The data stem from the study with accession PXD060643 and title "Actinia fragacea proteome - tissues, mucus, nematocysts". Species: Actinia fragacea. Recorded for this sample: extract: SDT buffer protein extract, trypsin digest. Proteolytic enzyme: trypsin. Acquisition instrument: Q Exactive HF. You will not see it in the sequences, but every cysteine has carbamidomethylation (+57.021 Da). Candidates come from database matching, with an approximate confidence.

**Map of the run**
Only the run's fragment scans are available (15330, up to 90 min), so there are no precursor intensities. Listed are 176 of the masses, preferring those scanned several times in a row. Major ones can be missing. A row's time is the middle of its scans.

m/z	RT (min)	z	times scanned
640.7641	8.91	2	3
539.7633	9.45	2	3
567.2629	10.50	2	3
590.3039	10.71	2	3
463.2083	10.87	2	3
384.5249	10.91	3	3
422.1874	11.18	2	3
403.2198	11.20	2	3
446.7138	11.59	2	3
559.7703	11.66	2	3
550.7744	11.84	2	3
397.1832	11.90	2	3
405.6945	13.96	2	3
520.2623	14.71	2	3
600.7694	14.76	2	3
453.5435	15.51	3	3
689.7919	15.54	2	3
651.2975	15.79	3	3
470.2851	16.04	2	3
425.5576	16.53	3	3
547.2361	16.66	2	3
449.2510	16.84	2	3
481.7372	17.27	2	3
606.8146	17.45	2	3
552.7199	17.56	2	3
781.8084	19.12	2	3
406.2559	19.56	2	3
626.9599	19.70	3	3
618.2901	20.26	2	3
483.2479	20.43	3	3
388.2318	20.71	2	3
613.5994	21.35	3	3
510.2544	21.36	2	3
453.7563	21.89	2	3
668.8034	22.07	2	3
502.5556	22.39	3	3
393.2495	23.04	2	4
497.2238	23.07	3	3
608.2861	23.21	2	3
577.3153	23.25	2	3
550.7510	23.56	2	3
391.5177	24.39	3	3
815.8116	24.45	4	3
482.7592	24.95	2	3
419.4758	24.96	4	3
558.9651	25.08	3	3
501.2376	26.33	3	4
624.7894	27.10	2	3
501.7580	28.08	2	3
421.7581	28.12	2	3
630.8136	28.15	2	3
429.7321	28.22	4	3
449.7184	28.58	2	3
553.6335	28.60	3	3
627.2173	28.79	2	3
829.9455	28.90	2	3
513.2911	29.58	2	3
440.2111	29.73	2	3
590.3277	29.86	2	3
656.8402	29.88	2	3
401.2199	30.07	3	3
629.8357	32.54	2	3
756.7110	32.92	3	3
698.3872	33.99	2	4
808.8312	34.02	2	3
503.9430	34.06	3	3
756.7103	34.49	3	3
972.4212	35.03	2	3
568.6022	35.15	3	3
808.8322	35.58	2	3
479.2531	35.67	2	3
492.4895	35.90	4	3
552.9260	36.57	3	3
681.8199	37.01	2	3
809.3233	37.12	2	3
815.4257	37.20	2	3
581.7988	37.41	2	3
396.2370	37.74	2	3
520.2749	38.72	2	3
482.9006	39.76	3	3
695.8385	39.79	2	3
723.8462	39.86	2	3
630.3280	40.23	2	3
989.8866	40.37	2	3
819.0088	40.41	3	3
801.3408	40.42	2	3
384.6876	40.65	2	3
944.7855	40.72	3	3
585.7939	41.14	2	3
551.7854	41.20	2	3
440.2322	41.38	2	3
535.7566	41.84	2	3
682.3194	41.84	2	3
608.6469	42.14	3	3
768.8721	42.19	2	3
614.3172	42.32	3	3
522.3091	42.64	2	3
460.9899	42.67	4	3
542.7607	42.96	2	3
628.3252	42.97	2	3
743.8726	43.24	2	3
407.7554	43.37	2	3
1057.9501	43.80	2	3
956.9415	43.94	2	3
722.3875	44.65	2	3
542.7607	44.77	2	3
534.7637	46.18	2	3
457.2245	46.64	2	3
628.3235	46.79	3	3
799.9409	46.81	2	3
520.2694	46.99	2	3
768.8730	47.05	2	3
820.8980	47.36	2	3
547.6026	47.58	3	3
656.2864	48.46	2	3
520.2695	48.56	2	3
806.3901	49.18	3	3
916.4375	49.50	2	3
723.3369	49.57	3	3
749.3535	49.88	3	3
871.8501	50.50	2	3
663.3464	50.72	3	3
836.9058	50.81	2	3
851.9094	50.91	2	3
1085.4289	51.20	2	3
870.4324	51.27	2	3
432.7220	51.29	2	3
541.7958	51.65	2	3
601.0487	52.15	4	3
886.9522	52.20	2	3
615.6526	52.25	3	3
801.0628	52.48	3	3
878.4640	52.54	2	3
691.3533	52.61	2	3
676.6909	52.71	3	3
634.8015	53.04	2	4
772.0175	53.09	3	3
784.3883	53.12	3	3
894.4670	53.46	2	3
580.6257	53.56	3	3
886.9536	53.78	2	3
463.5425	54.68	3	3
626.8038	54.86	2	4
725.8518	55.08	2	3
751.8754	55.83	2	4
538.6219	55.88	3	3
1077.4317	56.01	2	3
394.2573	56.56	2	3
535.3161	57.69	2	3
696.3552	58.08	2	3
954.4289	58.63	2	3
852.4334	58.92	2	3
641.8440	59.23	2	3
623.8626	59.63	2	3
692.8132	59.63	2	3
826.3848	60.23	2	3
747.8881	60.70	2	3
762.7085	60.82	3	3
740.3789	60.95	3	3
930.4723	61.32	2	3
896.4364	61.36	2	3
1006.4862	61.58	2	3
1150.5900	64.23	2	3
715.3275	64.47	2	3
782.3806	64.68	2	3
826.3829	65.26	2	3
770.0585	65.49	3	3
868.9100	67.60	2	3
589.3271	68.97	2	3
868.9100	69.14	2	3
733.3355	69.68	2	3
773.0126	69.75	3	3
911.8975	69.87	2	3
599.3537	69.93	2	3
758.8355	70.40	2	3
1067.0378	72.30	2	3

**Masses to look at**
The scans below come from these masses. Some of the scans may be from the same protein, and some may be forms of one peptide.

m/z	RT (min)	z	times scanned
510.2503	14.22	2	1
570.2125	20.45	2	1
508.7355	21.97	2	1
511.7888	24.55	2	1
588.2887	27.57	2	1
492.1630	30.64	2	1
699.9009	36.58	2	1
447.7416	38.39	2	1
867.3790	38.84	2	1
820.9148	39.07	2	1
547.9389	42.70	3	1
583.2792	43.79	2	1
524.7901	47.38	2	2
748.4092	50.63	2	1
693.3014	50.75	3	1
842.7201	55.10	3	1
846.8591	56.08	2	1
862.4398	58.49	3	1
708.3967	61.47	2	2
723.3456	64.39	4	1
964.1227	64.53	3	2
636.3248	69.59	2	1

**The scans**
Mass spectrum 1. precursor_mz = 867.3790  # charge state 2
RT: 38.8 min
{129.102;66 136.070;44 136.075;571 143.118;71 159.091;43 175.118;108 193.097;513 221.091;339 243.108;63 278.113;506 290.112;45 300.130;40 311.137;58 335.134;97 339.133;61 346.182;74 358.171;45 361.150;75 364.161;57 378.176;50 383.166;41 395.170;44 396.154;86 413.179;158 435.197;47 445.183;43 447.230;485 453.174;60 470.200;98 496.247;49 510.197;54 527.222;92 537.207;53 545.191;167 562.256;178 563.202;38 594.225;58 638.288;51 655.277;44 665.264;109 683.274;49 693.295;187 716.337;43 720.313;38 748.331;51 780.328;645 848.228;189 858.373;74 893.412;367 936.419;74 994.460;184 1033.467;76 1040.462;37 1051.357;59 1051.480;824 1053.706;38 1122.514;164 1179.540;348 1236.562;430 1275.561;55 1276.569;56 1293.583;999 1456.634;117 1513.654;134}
Hits:
1. GYGYGGGAGTLSMDTGNR | confident
Assigned peaks:
- y14, 1293.583
- y10, 1051.480
- y7, 780.328
- imm. Y, 136.075
- a2, 193.097
- b3, 278.113
- y4, 447.230
- y13, 1236.562
- y8, 893.412
- y12, 1179.540
- b2, 221.091
- y6, 693.295
- y9, 994.460
- y5, 562.256
- y11, 1122.514
- y16, 1513.654
- y15, 1456.634
- b8-H2O, 665.264
- y1, 175.118
- int(GYGG), 335.134
- y10-H2O, 1033.467
- y3, 346.182
- p-H2O^2, 858.373
- b11-H2O, 936.419
- int(GGGA), 243.108
- b7-H2O, 594.225
- y14-H2O iso1, 1276.569
- y14-H2O, 1275.561
- b6-H2O, 537.207
- y16-H2O^2, 748.331
- y14-H2O^2, 638.288
- b8, 683.274
- a8, 655.277
- y15-NH3^2, 720.313

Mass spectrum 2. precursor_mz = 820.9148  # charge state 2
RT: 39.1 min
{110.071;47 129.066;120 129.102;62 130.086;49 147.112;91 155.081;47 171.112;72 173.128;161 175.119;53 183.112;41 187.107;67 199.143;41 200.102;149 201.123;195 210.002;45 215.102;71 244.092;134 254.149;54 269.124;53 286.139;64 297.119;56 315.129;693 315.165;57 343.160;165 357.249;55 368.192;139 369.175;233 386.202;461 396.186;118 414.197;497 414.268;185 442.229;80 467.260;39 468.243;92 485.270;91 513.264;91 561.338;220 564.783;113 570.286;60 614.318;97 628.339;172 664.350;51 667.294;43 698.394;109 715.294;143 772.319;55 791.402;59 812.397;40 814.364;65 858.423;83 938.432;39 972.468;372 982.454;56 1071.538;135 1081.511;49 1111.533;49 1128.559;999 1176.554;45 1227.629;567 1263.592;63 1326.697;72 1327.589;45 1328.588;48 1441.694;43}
Hits:
1. AGADVVGVNCHFGPIK | confident
Assigned peaks:
- y10, 1128.559
- b4, 315.129
- y11, 1227.629
- b5, 414.197
- a5, 386.202
- y8, 972.468
- y5, 561.338
- y4, 414.268
- int(GADV), 343.160
- b3, 200.102
- y9, 1071.538
- int(GAD), 244.092
- b2, 129.066
- b5-H2O, 396.186
- y10^2, 564.783
- y6, 698.394
- y11^2, 614.318
- b6, 513.264
- a6, 485.270
- y1, 147.112
- y7, 858.423
- y12, 1326.697
- int(DV), 215.102
- int(DV-CO), 187.107
- int(ADV), 286.139
- y1-H2O, 129.102
- b7, 570.286
- b4-H2O, 297.119
- y3, 357.249
- y1-NH3, 130.086
- y10-NH3, 1111.533
- int(GP), 155.081
- imm. H, 110.071
- int(VV), 199.143
- p-NH3^2, 812.397

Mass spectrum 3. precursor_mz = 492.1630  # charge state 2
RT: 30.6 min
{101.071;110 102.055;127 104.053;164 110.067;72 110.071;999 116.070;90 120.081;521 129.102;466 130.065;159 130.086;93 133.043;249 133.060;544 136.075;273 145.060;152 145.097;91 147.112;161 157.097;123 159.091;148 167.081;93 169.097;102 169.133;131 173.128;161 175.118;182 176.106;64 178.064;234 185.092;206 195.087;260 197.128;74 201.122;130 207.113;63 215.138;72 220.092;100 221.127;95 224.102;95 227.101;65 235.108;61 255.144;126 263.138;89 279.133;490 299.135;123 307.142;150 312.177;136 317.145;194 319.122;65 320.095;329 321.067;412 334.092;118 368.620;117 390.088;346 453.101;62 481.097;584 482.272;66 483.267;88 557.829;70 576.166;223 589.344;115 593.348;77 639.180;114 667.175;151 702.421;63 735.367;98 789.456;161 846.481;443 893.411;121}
Hits:
1. CCCWPSGG | confident
Assigned peaks:
- b3, 481.097
- y2, 133.060
- b2, 321.067
- a1, 133.043
- y4, 317.145
- b4, 667.175
- imm. W, 159.091
- y4-H2O, 299.135
- a4, 639.180
- y3, 220.092
- a3, 453.101

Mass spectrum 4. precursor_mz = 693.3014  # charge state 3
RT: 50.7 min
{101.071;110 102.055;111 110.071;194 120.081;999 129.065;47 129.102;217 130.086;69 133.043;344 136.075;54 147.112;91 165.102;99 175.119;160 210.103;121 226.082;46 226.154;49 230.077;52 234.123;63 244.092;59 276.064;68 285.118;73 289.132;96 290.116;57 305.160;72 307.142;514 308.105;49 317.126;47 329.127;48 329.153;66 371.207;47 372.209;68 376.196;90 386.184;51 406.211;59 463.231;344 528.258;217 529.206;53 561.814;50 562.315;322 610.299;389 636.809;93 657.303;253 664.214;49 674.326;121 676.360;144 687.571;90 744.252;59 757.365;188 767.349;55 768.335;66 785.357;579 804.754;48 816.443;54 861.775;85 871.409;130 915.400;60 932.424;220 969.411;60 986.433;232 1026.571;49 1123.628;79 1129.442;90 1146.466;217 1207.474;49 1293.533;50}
Hits:
1. KPCAAEQFCDNFFGVCK | confident
Assigned peaks:
- imm. F, 120.081
- b7, 785.357
- y2, 307.142
- y5, 610.299
- imm. C(cam), 133.043
- y4, 463.231
- b6, 657.303
- y8, 986.433
- b8, 932.424
- y1-H2O, 129.102
- y9, 1146.466
- b5, 528.258
- y6, 757.365
- y7, 871.409
- imm. E, 102.055
- imm. Q, 101.071
- y2-H2O, 289.132
- y1, 147.112
- y9-NH3, 1129.442
- y1-NH3, 130.086
- int(CD), 276.064
- b7-NH3, 768.335
- b6^2, 329.153
- y8-NH3, 969.411
- b8-NH3, 915.400
- y3, 406.211
- y2-NH3, 290.116
- b7-H2O, 767.349
- int(PCAAE), 529.206
- int(DN), 230.077
- b3, 386.184
- y10, 1293.533
- b2, 226.154
- b10, 1207.474
- int(FC), 308.105
- int(PCA), 329.127
- int(GVC), 317.126

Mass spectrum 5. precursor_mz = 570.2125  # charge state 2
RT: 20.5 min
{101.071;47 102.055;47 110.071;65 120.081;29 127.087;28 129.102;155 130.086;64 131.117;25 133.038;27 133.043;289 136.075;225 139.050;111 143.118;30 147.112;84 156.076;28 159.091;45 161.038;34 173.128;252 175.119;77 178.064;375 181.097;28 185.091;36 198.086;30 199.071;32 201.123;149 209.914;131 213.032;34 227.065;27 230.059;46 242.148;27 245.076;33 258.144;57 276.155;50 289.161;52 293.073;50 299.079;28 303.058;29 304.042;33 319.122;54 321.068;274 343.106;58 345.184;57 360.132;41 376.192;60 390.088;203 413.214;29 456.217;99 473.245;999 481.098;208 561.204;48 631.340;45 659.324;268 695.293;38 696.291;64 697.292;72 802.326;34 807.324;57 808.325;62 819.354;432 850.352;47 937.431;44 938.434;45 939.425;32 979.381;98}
Against scan 3, this peptide measures about 156.10 Da heavier. The peaks in common include that scan's b2 and b3. Moved by the same mass: scan 3's y2 to 289.161 (y3 here), y3 to 376.192 (y4 here), y4 to 473.245 (y5 here).
Hits:
1. CCCWPSGGR | confident
Assigned peaks:
- y5, 473.245
- y7, 819.354
- a1, 133.043
- b2, 321.068
- y6, 659.324
- b3, 481.098
- y5-NH3, 456.217
- y8, 979.381
- y1, 175.119
- y4, 376.192
- y3, 289.161
- a2, 293.073
- p-H2O^2, 561.204
- imm. W, 159.091
- int(PS), 185.091
- y7-NH3, 802.326
- b2-H2O, 303.058

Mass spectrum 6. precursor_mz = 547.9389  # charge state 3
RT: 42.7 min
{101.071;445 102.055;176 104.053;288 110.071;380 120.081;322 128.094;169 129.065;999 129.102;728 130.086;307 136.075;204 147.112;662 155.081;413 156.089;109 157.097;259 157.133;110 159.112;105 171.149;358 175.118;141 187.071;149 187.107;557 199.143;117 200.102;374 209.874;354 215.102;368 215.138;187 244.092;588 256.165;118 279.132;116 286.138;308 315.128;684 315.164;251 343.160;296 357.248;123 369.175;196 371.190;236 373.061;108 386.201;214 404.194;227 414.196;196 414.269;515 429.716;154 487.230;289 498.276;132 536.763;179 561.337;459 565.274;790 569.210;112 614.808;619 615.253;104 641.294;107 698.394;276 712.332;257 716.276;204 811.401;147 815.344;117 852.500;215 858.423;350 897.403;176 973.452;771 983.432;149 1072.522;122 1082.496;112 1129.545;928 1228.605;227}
Against scan 2, the neutral mass is about 0.98 Da heavier. The peaks in common include that scan's b4, b5, y1, y3, y4, y5, y6 and y7. Moved by the same mass, divided by the ion's charge: scan 2's y8 to 973.452, y9 to 1072.522, y10 to 1129.545, y10^2 to 565.274, y11 to 1228.605.
Hits:
1. AGADVVGVN[Deamidated]CHFGPIK | confident
Assigned peaks:
- b2, 129.065
- y10, 1129.545
- y10^2, 565.274
- y8, 973.452
- y1-H2O, 129.102
- b4, 315.128
- y1, 147.112
- y11^2, 614.808
- int(GAD), 244.092
- int(DV-CO), 187.107
- y4, 414.269
- y5, 561.337
- a2, 101.071
- int(GP), 155.081
- imm. H, 110.071
- b3, 200.102
- int(DV), 215.102
- int(VV-CO), 171.149
- y7, 858.423
- imm. F, 120.081
- int(ADV), 286.138
- y1-NH3, 130.086
- int(GADV), 343.160
- y8^2, 487.230
- y6, 698.394
- int(VG), 157.097
- int(DVVG), 371.190
- y11, 1228.605
- a5, 386.201
- b5, 414.196
- y9^2, 536.763
- y7^2, 429.716
- int(AD), 187.071
- y3, 357.248
- y9, 1072.522
- int(VVG), 256.165
- int(VV), 199.143

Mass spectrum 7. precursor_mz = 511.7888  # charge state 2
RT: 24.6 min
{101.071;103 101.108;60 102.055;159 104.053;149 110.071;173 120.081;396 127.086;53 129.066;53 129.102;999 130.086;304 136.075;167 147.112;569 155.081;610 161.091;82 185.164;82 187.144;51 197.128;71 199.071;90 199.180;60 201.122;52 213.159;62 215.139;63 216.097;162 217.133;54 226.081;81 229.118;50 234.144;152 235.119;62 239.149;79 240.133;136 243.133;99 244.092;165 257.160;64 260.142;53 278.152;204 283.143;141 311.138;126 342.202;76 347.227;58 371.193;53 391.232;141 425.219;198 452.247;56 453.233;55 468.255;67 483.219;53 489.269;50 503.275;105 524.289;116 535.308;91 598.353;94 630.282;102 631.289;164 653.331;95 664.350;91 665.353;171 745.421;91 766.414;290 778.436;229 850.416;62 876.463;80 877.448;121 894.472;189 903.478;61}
Hits:
1. KQLEVFMK | confident
Assigned peaks:
- y1-H2O, 129.102
- y1, 147.112
- imm. F, 120.081
- y1-NH3, 130.086
- y6, 766.414
- y2, 278.152
- y3, 425.219
- y7, 894.472
- imm. E, 102.055
- imm. M, 104.053
- b2-NH3, 240.133
- y7-NH3, 877.448
- y4, 524.289
- p-NH3^2, 503.275
- imm. Q, 101.071
- y5, 653.331
- b5, 598.353
- b6, 745.421
- b7, 876.463
- b2-H2O, 239.149
- int(LEV), 342.202
- b2, 257.160
- a1, 101.108
- int(QLE), 371.193
- y2-H2O, 260.142
- int(LEVF), 489.269

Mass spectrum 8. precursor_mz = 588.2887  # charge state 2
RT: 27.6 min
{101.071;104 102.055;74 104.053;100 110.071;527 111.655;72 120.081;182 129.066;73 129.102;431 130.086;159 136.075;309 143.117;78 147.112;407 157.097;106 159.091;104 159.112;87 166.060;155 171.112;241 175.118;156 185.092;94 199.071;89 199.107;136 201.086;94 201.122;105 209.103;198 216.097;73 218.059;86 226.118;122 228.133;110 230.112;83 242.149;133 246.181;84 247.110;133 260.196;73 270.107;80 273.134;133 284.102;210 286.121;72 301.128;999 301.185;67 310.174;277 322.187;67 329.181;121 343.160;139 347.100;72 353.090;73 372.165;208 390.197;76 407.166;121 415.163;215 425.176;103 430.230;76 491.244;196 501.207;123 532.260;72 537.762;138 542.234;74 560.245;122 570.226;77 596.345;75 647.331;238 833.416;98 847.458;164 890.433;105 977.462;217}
Hits:
1. TPSGWGVTAGDK | confident
Assigned peaks:
- int(GWG), 301.128
- y1-H2O, 129.102
- y1, 147.112
- a2, 171.112
- y7, 647.331
- y10, 977.462
- y5, 491.244
- y1-NH3, 130.086
- b4, 343.160
- y11^2, 537.762
- b2, 199.107
- int(GVTA), 329.181
- y9, 890.433
- imm. W, 159.091
- y8, 833.416
- int(TAG), 230.112
- y4, 390.197

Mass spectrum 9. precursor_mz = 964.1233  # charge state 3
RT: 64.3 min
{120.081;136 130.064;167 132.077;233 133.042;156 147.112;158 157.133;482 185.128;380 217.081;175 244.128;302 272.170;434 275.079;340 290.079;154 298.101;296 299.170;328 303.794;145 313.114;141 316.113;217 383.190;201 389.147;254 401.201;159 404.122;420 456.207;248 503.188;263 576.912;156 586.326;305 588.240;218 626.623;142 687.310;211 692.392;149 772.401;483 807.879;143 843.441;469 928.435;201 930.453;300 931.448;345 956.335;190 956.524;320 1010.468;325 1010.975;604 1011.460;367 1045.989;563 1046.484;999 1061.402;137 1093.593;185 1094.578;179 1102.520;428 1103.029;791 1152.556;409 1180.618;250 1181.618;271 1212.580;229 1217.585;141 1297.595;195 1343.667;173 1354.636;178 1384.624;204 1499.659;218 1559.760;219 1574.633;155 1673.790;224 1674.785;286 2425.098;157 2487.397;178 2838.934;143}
Hits:
1. AINCEVIACSVDSQYSHLAWTNVPR | confident
Assigned peaks:
- y18^2 iso1, 1046.484
- y19^2 iso1, 1103.029
- y17^2 iso1, 1010.975
- y18^2, 1045.989
- y6, 772.401
- a2, 157.133
- y7, 843.441
- y2, 272.170
- y19^2, 1102.520
- int(NCE), 404.122
- b2, 185.128
- b3, 299.170
- y17^2, 1010.468
- y8, 956.524
- y5, 586.326
- y16^2, 930.453
- y14 iso1, 1674.785
- y10 iso1, 1181.618
- int(NCEV), 503.188
- int(CEV), 389.147
- y10, 1180.618
- y14, 1673.790
- b5, 588.240
- b6, 687.310
- y9, 1093.593
- y11, 1343.667
- imm. C(cam), 133.042

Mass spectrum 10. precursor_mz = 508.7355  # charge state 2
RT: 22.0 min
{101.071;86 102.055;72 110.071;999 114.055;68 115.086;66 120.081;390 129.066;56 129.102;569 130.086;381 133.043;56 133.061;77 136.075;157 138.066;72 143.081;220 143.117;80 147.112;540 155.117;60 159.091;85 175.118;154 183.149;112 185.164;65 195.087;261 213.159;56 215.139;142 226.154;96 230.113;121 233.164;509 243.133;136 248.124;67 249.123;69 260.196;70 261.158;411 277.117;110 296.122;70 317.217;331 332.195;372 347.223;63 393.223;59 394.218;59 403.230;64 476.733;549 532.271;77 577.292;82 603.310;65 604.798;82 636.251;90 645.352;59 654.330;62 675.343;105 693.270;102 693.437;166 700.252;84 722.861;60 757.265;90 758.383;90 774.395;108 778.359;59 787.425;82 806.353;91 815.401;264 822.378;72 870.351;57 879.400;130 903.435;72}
Hits:
1. HGM[Oxidation]WGDGLK | confident
Assigned peaks:
- imm. H, 110.071
- y1-H2O, 129.102
- p-CH4SO^2, 476.733
- y1, 147.112
- y1-NH3, 130.086
- y3, 317.217
- y8-CH4SO, 815.401
- b2, 195.087
- y8, 879.400
- y6, 675.343
- b7-CH4SO, 693.270
- b8-CH4SO, 806.353
- b6-CH4SO, 636.251
- y7-CH4SO, 758.383
- b7, 757.265
- imm. W, 159.091
- b6, 700.252
- y7, 822.378
- y2, 260.196
- b8, 870.351

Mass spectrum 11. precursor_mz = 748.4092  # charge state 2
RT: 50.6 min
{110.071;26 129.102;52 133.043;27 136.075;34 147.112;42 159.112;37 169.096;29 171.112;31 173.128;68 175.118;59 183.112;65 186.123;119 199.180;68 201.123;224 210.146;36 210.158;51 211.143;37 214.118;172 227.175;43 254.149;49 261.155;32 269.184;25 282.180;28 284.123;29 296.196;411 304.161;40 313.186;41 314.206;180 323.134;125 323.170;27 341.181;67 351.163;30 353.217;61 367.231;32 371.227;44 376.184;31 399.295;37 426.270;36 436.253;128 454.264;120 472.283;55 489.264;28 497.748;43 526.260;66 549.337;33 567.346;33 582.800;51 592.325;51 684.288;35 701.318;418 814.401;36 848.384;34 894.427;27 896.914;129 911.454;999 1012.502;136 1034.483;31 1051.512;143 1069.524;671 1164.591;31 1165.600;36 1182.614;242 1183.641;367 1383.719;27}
Hits:
1. LSIIGTPLPGNEER | confident
Assigned peaks:
- y8, 911.454
- y10, 1069.524
- y6, 701.318
- b3-H2O, 296.196
- y11, 1182.614
- b2, 201.123
- b3, 314.206
- y10-H2O, 1051.512
- y9, 1012.502
- int(II-CO), 199.180
- a2, 173.128
- y10-H2O^2, 526.260
- b2-H2O, 183.112
- y1, 175.118
- y11-H2O^2, 582.800
- int(SIIG), 371.227
- y9-H2O^2, 497.748
- int(II), 227.175
- y2, 304.161
- int(PL), 211.143
- y11-H2O iso1, 1165.600
- y7, 814.401
- y6-NH3, 684.288
- b6-H2O, 567.346
- y11-H2O, 1164.591
- int(IG), 171.112
- y8-NH3, 894.427

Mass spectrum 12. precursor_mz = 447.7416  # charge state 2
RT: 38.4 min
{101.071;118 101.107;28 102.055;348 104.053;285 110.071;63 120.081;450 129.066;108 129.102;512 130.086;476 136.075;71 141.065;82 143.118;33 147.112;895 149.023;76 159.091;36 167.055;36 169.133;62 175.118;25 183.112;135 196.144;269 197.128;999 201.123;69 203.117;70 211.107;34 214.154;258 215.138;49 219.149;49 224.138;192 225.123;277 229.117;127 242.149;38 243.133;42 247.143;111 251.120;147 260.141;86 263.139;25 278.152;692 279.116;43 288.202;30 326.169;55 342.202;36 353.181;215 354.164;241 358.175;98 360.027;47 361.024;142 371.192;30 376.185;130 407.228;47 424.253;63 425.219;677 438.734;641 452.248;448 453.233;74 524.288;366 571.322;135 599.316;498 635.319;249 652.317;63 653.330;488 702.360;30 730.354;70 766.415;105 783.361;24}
Against scan 7, the neutral mass is about 128.09 Da lighter. The peaks in common include scan 7's y1, y2, y3, y4, y5 and y6.
Hits:
1. QLEVFMK | confident
Assigned peaks:
- y1, 147.112
- y2, 278.152
- y3, 425.219
- p-H2O^2, 438.734
- y1-H2O, 129.102
- b5-H2O, 599.316
- y5, 653.330
- y1-NH3, 130.086
- imm. F, 120.081
- b4-H2O, 452.248
- y4, 524.288
- imm. E, 102.055
- imm. M, 104.053
- b2-NH3, 225.123
- a2, 214.154
- y5-H2O, 635.319
- b3-NH3, 354.164
- b3-H2O, 353.181
- b2-H2O, 224.138
- int(FM-CO), 251.120
- int(EVF), 376.185
- int(EV), 229.117
- a1, 101.071
- int(VF), 247.143
- y6, 766.415
- int(EVF-H2O), 358.175
- y2-H2O, 260.141
- b4-NH3, 453.233
- b6-H2O, 730.354
- int(EV-CO), 201.123
- int(LE-CO), 215.138
- int(VF-CO), 219.149
- int(FM), 279.116
- int(LE), 243.133
- b2, 242.149
- int(LEV), 342.202
- int(EV-H2O), 211.107
- b3, 371.192
- imm. K, 101.107

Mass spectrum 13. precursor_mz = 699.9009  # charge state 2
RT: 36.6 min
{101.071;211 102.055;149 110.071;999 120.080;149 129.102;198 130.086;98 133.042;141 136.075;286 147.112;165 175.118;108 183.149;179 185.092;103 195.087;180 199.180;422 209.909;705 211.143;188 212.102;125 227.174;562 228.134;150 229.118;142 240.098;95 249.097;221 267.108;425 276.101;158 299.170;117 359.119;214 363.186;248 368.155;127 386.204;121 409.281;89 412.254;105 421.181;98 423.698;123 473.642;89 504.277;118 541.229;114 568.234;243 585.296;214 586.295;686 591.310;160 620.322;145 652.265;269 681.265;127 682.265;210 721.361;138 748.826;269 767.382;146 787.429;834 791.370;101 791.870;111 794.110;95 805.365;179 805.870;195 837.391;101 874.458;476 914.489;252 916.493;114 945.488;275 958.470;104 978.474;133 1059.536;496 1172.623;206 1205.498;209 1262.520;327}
Hits:
1. IIINASPVSTGQAK | confident
Assigned peaks:
- y8, 787.429
- b2, 227.174
- y11, 1059.536
- y9, 874.458
- a2, 199.180
- y10, 945.488
- imm. Q, 101.071
- y12, 1172.623
- y1-H2O, 129.102
- y1, 147.112
- y6, 591.310
- y4-NH3, 386.204
- y5, 504.277
- int(INA), 299.170
- int(IINA), 412.254
- y1-NH3, 130.086

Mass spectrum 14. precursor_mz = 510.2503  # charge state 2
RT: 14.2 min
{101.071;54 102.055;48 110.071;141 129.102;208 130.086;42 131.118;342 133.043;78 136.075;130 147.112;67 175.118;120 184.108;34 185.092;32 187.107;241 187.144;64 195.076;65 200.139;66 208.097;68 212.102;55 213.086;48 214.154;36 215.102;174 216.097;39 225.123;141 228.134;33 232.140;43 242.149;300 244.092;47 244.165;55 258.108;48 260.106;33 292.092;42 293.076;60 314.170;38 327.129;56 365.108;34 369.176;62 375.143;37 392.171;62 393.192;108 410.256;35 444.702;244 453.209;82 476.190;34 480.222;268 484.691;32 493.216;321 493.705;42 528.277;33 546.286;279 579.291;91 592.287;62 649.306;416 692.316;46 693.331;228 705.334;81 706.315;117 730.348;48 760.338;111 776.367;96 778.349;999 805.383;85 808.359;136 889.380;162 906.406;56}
Hits:
1. LQEGVTCGR | confident
Assigned peaks:
- y7, 778.349
- y6, 649.306
- y4, 493.216
- b2, 242.149
- y8-H2O^2, 444.702
- y8-NH3, 889.380
- b2-NH3, 225.123
- y1, 175.118
- y7-H2O, 760.338
- imm. C(cam), 133.043
- y3, 392.171
- y5, 592.287
- y8, 906.406
- imm. Q, 101.071
- int(QE), 258.108
- imm. E, 102.055
- y2, 232.140
- y3-NH3, 375.143
- a2, 214.154
- y4-NH3, 476.190

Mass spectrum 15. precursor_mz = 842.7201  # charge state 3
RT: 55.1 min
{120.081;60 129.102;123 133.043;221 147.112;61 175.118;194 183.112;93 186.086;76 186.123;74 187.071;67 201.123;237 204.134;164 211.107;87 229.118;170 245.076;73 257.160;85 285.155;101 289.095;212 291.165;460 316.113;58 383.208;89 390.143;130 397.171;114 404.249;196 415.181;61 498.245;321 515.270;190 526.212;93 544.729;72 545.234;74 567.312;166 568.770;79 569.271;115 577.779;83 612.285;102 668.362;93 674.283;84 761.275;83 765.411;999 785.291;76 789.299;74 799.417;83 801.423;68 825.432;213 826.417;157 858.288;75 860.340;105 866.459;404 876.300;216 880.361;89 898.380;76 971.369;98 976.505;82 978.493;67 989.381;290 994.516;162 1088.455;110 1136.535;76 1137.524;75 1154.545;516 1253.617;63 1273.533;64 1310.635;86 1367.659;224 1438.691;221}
Hits:
1. EVADEGDCLVAGGVCQTPTYLSGK | confident
Assigned peaks:
- y7, 765.411
- y10, 1154.545
- y3, 291.165
- y8, 866.459
- b9, 989.381
- a2, 201.123
- y13, 1367.659
- y14, 1438.691
- imm. C(cam), 133.043
- b8, 876.300
- int(CQ), 289.095
- y4, 404.249
- b2, 229.118
- y5, 567.312
- y2, 204.134
- y9, 994.516
- int(CQT), 390.143
- y1-H2O, 129.102
- b4-H2O, 397.171
- b10, 1088.455
- int(VAGG), 285.155
- b9-H2O, 971.369
- b5-H2O, 526.212
- y6, 668.362
- y7^2, 383.208
- b2-H2O, 211.107
- y12, 1310.635
- y10^2, 577.779
- y9-H2O, 976.505
- y10-H2O^2, 568.770
- int(AGG), 186.086
- y10-H2O, 1136.535
- b8-H2O, 858.288
- y10-NH3, 1137.524
- y2-H2O, 186.123
- int(DE), 245.076
- int(AD), 187.071
- b13, 1273.533
- y11, 1253.617
- y1, 147.112
- b4, 415.181
- int(ADE), 316.113

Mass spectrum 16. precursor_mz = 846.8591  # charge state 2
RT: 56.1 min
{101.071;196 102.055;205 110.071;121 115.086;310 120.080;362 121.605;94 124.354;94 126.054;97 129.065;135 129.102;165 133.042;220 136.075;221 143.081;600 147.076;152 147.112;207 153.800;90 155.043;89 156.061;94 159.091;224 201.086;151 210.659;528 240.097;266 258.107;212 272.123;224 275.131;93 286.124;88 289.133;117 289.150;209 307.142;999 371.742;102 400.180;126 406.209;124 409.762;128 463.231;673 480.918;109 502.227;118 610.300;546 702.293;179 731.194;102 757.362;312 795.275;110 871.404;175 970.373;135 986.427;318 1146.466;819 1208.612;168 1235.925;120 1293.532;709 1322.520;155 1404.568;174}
Compared with scan 4, this peptide measures about 385.18 Da lighter. Shared peaks include scan 4's y3, y4, y5, y6, y7, y8, y9 and y10. Moved by the same mass: scan 4's b5 to 143.081 (b2 here), b6 to 272.123 (b3 here), b7 to 400.180 (b4 here).
Hits:
1. AAEQFCDNFFGVCK | confident
Assigned peaks:
- y2, 307.142
- y9, 1146.466
- y10, 1293.532
- y4, 463.231
- b2, 143.081
- y5, 610.300
- imm. F, 120.080
- y8, 986.427
- y6, 757.362
- a2, 115.086
- int(EQ-H2O), 240.097
- b3, 272.123
- imm. C(cam), 133.042
- int(EQ), 258.107
- y1, 147.112
- imm. E, 102.055
- imm. Q, 101.071
- y11-H2O^2, 702.293
- y7, 871.404
- y11-NH3, 1404.568
- y1-H2O, 129.102
- int(AE), 201.086
- b4, 400.180
- y3, 406.209
- y2-H2O, 289.133

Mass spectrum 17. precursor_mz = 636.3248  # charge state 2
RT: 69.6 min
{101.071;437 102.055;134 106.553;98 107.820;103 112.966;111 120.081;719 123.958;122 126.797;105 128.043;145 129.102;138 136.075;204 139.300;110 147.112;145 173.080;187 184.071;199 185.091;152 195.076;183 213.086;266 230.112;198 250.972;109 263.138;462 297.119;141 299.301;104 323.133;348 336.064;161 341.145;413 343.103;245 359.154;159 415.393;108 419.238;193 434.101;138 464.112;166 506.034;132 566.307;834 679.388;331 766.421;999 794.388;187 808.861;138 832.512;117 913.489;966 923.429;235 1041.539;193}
Hits:
1. ETQFSIFRPF | confident
Assigned peaks:
- y6, 766.421
- y7, 913.489
- y4, 566.307
- imm. F, 120.081
- y2, 263.138
- imm. Q, 101.071
- b3-H2O, 341.145
- y5, 679.388
- b2-H2O, 213.086
- int(TQ), 230.112
- y3, 419.238
- y8, 1041.539
- b3, 359.154
- a1, 102.055

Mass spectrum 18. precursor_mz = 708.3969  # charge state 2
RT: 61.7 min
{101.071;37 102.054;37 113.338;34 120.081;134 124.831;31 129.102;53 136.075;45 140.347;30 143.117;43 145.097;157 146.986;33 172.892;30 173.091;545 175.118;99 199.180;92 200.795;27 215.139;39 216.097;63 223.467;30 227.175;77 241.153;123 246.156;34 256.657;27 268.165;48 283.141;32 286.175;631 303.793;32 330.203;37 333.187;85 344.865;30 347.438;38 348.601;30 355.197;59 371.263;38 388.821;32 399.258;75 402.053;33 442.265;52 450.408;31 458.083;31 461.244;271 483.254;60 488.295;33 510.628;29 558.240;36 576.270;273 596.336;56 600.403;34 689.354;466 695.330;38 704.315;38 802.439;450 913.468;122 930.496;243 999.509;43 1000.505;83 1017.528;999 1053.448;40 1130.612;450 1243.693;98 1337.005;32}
Hits:
1. TALLSQILDQSAR | confident
Assigned peaks:
- y9, 1017.528
- b3, 286.175
- b2, 173.091
- y6, 689.354
- y7, 802.439
- y10, 1130.612
- y5, 576.270
- y4, 461.244
- y8, 930.496
- a2, 145.097
- y8-NH3, 913.468
- y1, 175.118
- y11, 1243.693
- int(LL-CO), 199.180
- y3, 333.187
- y9-NH3, 1000.505
- int(LL), 227.175
- b4, 399.258
- int(SQ), 216.097
- b6-H2O, 596.336
- int(LLSQ), 442.265
- b3-H2O, 268.165
- y9-H2O, 999.509
- a4, 371.263
- imm. Q, 101.071
- y2, 246.156

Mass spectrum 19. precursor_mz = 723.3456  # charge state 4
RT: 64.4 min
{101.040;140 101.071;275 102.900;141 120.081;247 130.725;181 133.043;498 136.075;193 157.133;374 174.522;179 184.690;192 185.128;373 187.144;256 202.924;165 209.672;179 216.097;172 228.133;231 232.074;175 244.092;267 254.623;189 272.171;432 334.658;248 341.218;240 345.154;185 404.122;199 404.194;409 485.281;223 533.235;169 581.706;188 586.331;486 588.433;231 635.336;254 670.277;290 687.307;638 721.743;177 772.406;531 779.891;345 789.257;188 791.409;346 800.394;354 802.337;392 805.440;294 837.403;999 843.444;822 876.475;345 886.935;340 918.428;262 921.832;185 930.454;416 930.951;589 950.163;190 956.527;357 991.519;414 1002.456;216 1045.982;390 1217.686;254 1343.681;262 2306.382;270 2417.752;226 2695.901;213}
Same neutral mass as scan 9, in a different charge state and at about the same time. Shared peaks include that scan's y2, y5, y6, y7, y8, y11, y16^2 and y18^2.
Hits:
1. AINCEVIACSVDSQYSHLAWTNVPR | confident
Assigned peaks:
- y14^2, 837.403
- y7, 843.444
- b6, 687.307
- y16^2 iso1, 930.951
- y6, 772.406
- imm. C(cam), 133.043
- y5, 586.331
- y2, 272.171
- y16^2, 930.454
- y18^2, 1045.982
- a2, 157.133
- b2, 185.128
- y8, 956.527
- b7, 800.394
- y13^2, 779.891
- y15^2, 886.935
- b6-NH3, 670.277
- imm. Q, 101.071
- y11, 1343.681
- int(IN), 228.133
- y4, 485.281
- int(NCE), 404.122
- imm. Y, 136.075
- int(AC), 232.074
- int(SQ), 216.097

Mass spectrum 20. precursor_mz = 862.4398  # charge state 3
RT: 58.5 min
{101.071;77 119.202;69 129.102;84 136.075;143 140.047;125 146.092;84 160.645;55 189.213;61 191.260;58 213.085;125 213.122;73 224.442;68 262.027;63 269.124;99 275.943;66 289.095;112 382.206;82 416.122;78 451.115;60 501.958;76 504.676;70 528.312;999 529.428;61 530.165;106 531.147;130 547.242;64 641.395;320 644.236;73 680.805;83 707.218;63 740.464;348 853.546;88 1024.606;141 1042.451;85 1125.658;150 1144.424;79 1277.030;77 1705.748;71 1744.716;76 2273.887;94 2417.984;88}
Hits:
1. QCGSDICKPDLSVTGNLVIPGNLK | probable
Assigned peaks:
- y5, 528.312
- y7, 740.464
- y6, 641.395
- y11, 1125.658
- y10, 1024.606
- b5-NH3, 531.147
- int(PD), 213.085
- b2, 289.095
- b5-H2O, 530.165
- int(PGN), 269.124
- y8, 853.546
- y1-H2O, 129.102
- int(IPGN), 382.206
- b4-NH3, 416.122
- a1, 101.071
- b6-NH3, 644.236

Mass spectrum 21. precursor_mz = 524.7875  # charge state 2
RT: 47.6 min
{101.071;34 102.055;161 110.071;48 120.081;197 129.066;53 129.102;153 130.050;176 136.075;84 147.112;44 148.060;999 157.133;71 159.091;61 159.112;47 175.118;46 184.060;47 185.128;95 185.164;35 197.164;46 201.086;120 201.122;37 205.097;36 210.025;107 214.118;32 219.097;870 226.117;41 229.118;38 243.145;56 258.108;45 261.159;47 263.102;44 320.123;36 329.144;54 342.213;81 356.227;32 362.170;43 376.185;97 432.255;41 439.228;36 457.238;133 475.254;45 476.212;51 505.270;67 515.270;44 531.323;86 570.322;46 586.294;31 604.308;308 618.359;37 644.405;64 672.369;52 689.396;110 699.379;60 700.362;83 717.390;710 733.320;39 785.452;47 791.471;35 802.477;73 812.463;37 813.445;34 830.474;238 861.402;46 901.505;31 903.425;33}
Hits:
1. KNVDFLIAE | confident
Assigned peaks:
- y1, 148.060
- y2, 219.097
- b6, 717.390
- b5, 604.308
- b7, 830.474
- imm. F, 120.081
- y1-H2O, 130.050
- imm. E, 102.055
- b4, 457.238
- y2-H2O, 201.086
- a6, 689.396
- int(DFL), 376.185
- int(IA), 185.128
- b6-NH3, 700.362
- b3, 342.213
- a7, 802.477
- int(IA-CO), 157.133
- b6-H2O, 699.379
- b2, 243.145
- int(NVD), 329.144
- int(NVDF), 476.212
- int(FL), 261.159
- int(VDFL), 475.254
- int(DF), 263.102
- int(VDF), 362.170
- b2-NH3, 226.117
- b7-H2O, 812.463
- b4-H2O, 439.228
- b7-NH3, 813.445
- int(NV), 214.118
- b5-H2O, 586.294
- b8, 901.505

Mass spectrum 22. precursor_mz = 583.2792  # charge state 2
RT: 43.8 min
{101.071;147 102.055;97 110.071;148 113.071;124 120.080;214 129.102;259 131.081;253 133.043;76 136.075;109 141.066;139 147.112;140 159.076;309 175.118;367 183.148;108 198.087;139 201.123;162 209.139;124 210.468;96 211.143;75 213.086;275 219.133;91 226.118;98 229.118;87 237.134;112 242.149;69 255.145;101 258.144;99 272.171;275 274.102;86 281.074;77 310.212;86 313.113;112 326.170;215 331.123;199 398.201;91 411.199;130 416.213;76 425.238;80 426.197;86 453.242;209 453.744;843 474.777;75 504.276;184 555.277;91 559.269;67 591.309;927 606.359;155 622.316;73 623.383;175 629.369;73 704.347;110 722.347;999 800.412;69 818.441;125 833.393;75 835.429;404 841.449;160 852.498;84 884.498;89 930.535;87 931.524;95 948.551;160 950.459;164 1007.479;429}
Hits:
1. GTGDLMSSLER | confident
Assigned peaks:
- y6, 722.347
- y5, 591.309
- y9, 1007.479
- y7, 835.429
- y1, 175.118
- b2, 159.076
- a2, 131.081
- b4, 331.123
- y4, 504.276
- y8, 950.459
- int(SL), 201.123
- b3-H2O, 198.087
- b2-H2O, 141.066
- b4-H2O, 313.113
- imm. E, 102.055
- int(DL), 229.118
- int(TGD), 274.102
- b5-H2O, 426.197

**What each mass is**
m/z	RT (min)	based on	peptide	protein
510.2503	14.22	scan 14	LQEGVTCGR	Uncharacterized protein LOC116308183 (A0A6P8J372)
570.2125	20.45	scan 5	CCCWPSGGR	Ate-SCRiP
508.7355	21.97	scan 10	HGM[Oxidation]WGDGLK	Betaine--homocysteine S-methyltransferase 1-like (A0A6P8HSE7)
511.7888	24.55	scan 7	KQLEVFMK	Betaine--homocysteine S-methyltransferase 1-like (A0A6P8HSE7)
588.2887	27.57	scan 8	TPSGWGVTAGDK	Betaine--homocysteine S-methyltransferase 1-like (A0A6P8HSE7)
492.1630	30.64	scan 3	CCCWPSGG	Ate-SCRiP
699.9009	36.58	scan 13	IIINASPVSTGQAK	Integrin alpha-9-like isoform X1 (A0A6P8J1S0)
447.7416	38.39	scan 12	QLEVFMK	Betaine--homocysteine S-methyltransferase 1-like (A0A6P8HSE7)
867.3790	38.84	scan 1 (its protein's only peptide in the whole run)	GYGYGGGAGTLSMDTGNR	Cysteine and glycine-rich protein 2-like (A0A6P8HDN9) (rests on one peptide)
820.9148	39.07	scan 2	AGADVVGVNCHFGPIK	Betaine--homocysteine S-methyltransferase 1-like (A0A6P8HSE7)
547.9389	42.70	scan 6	AGADVVGVN[Deamidated]CHFGPIK	Betaine--homocysteine S-methyltransferase 1-like (A0A6P8HSE7)
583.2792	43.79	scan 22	GTGDLMSSLER	Phosphatidylinositol-binding clathrin assembly protein LAP-like (A0A6P8HNZ9)
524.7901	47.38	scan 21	KNVDFLIAE	Betaine--homocysteine S-methyltransferase 1-like (A0A6P8HSE7)
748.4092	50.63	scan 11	LSIIGTPLPGNEER	Uncharacterized protein LOC116304415 (A0A6P8IV47)
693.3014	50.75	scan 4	KPCAAEQFCDNFFGVCK	Uncharacterized protein LOC116308183 (A0A6P8J372)
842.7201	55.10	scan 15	EVADEGDCLVAGGVCQTPTYLSGK	Betaine--homocysteine S-methyltransferase 1-like (A0A6P8HSE7)
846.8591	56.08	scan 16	AAEQFCDNFFGVCK	Uncharacterized protein LOC116308183 (A0A6P8J372)
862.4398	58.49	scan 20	QCGSDICKPDLSVTGNLVIPGNLK	Integrin alpha-9-like isoform X1 (A0A6P8J1S0)
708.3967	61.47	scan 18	TALLSQILDQSAR	Programmed cell death protein 5 (A0A6P8IWM2)
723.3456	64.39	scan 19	AINCEVIACSVDSQYSHLAWTNVPR	thioredoxin-dependent peroxiredoxin (A0A6P8HMN3)
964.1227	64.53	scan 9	AINCEVIACSVDSQYSHLAWTNVPR	thioredoxin-dependent peroxiredoxin (A0A6P8HMN3)
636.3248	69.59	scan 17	ETQFSIFRPF	Uncharacterized protein LOC116308183 (A0A6P8J372)

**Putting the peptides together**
- Scans 2, 6, 7, 8, 10, 12, 15 and 21: 7 peptides of Betaine--homocysteine S-methyltransferase 1-like (LOC116294619, A0A6P8HSE7, Actinia tenebrosa). These scans cover residues 103-126, 137-153, 202-217, 322-330 and 363-374 of its 404 residues.
- Scans 3 and 5: 2 peptides of Small cysteine-rich protein 2-like (Ate-SCRiP, A0A3P8MJV5, Actinia tenebrosa). These scans cover residues 89-97 of its 98 residues.
- Scans 4, 14, 16 and 17: 4 peptides of Uncharacterized protein LOC116308183 (LOC116308183, A0A6P8J372, Actinia tenebrosa). These scans cover residues 135-144, 165-181 and 256-264 of its 328 residues.
- Scans 13 and 20: 2 peptides of Integrin alpha-9-like isoform X1 (LOC116307695, A0A6P8J1S0, Actinia tenebrosa). These scans cover residues 629-652 and 962-975 of its 1033 residues.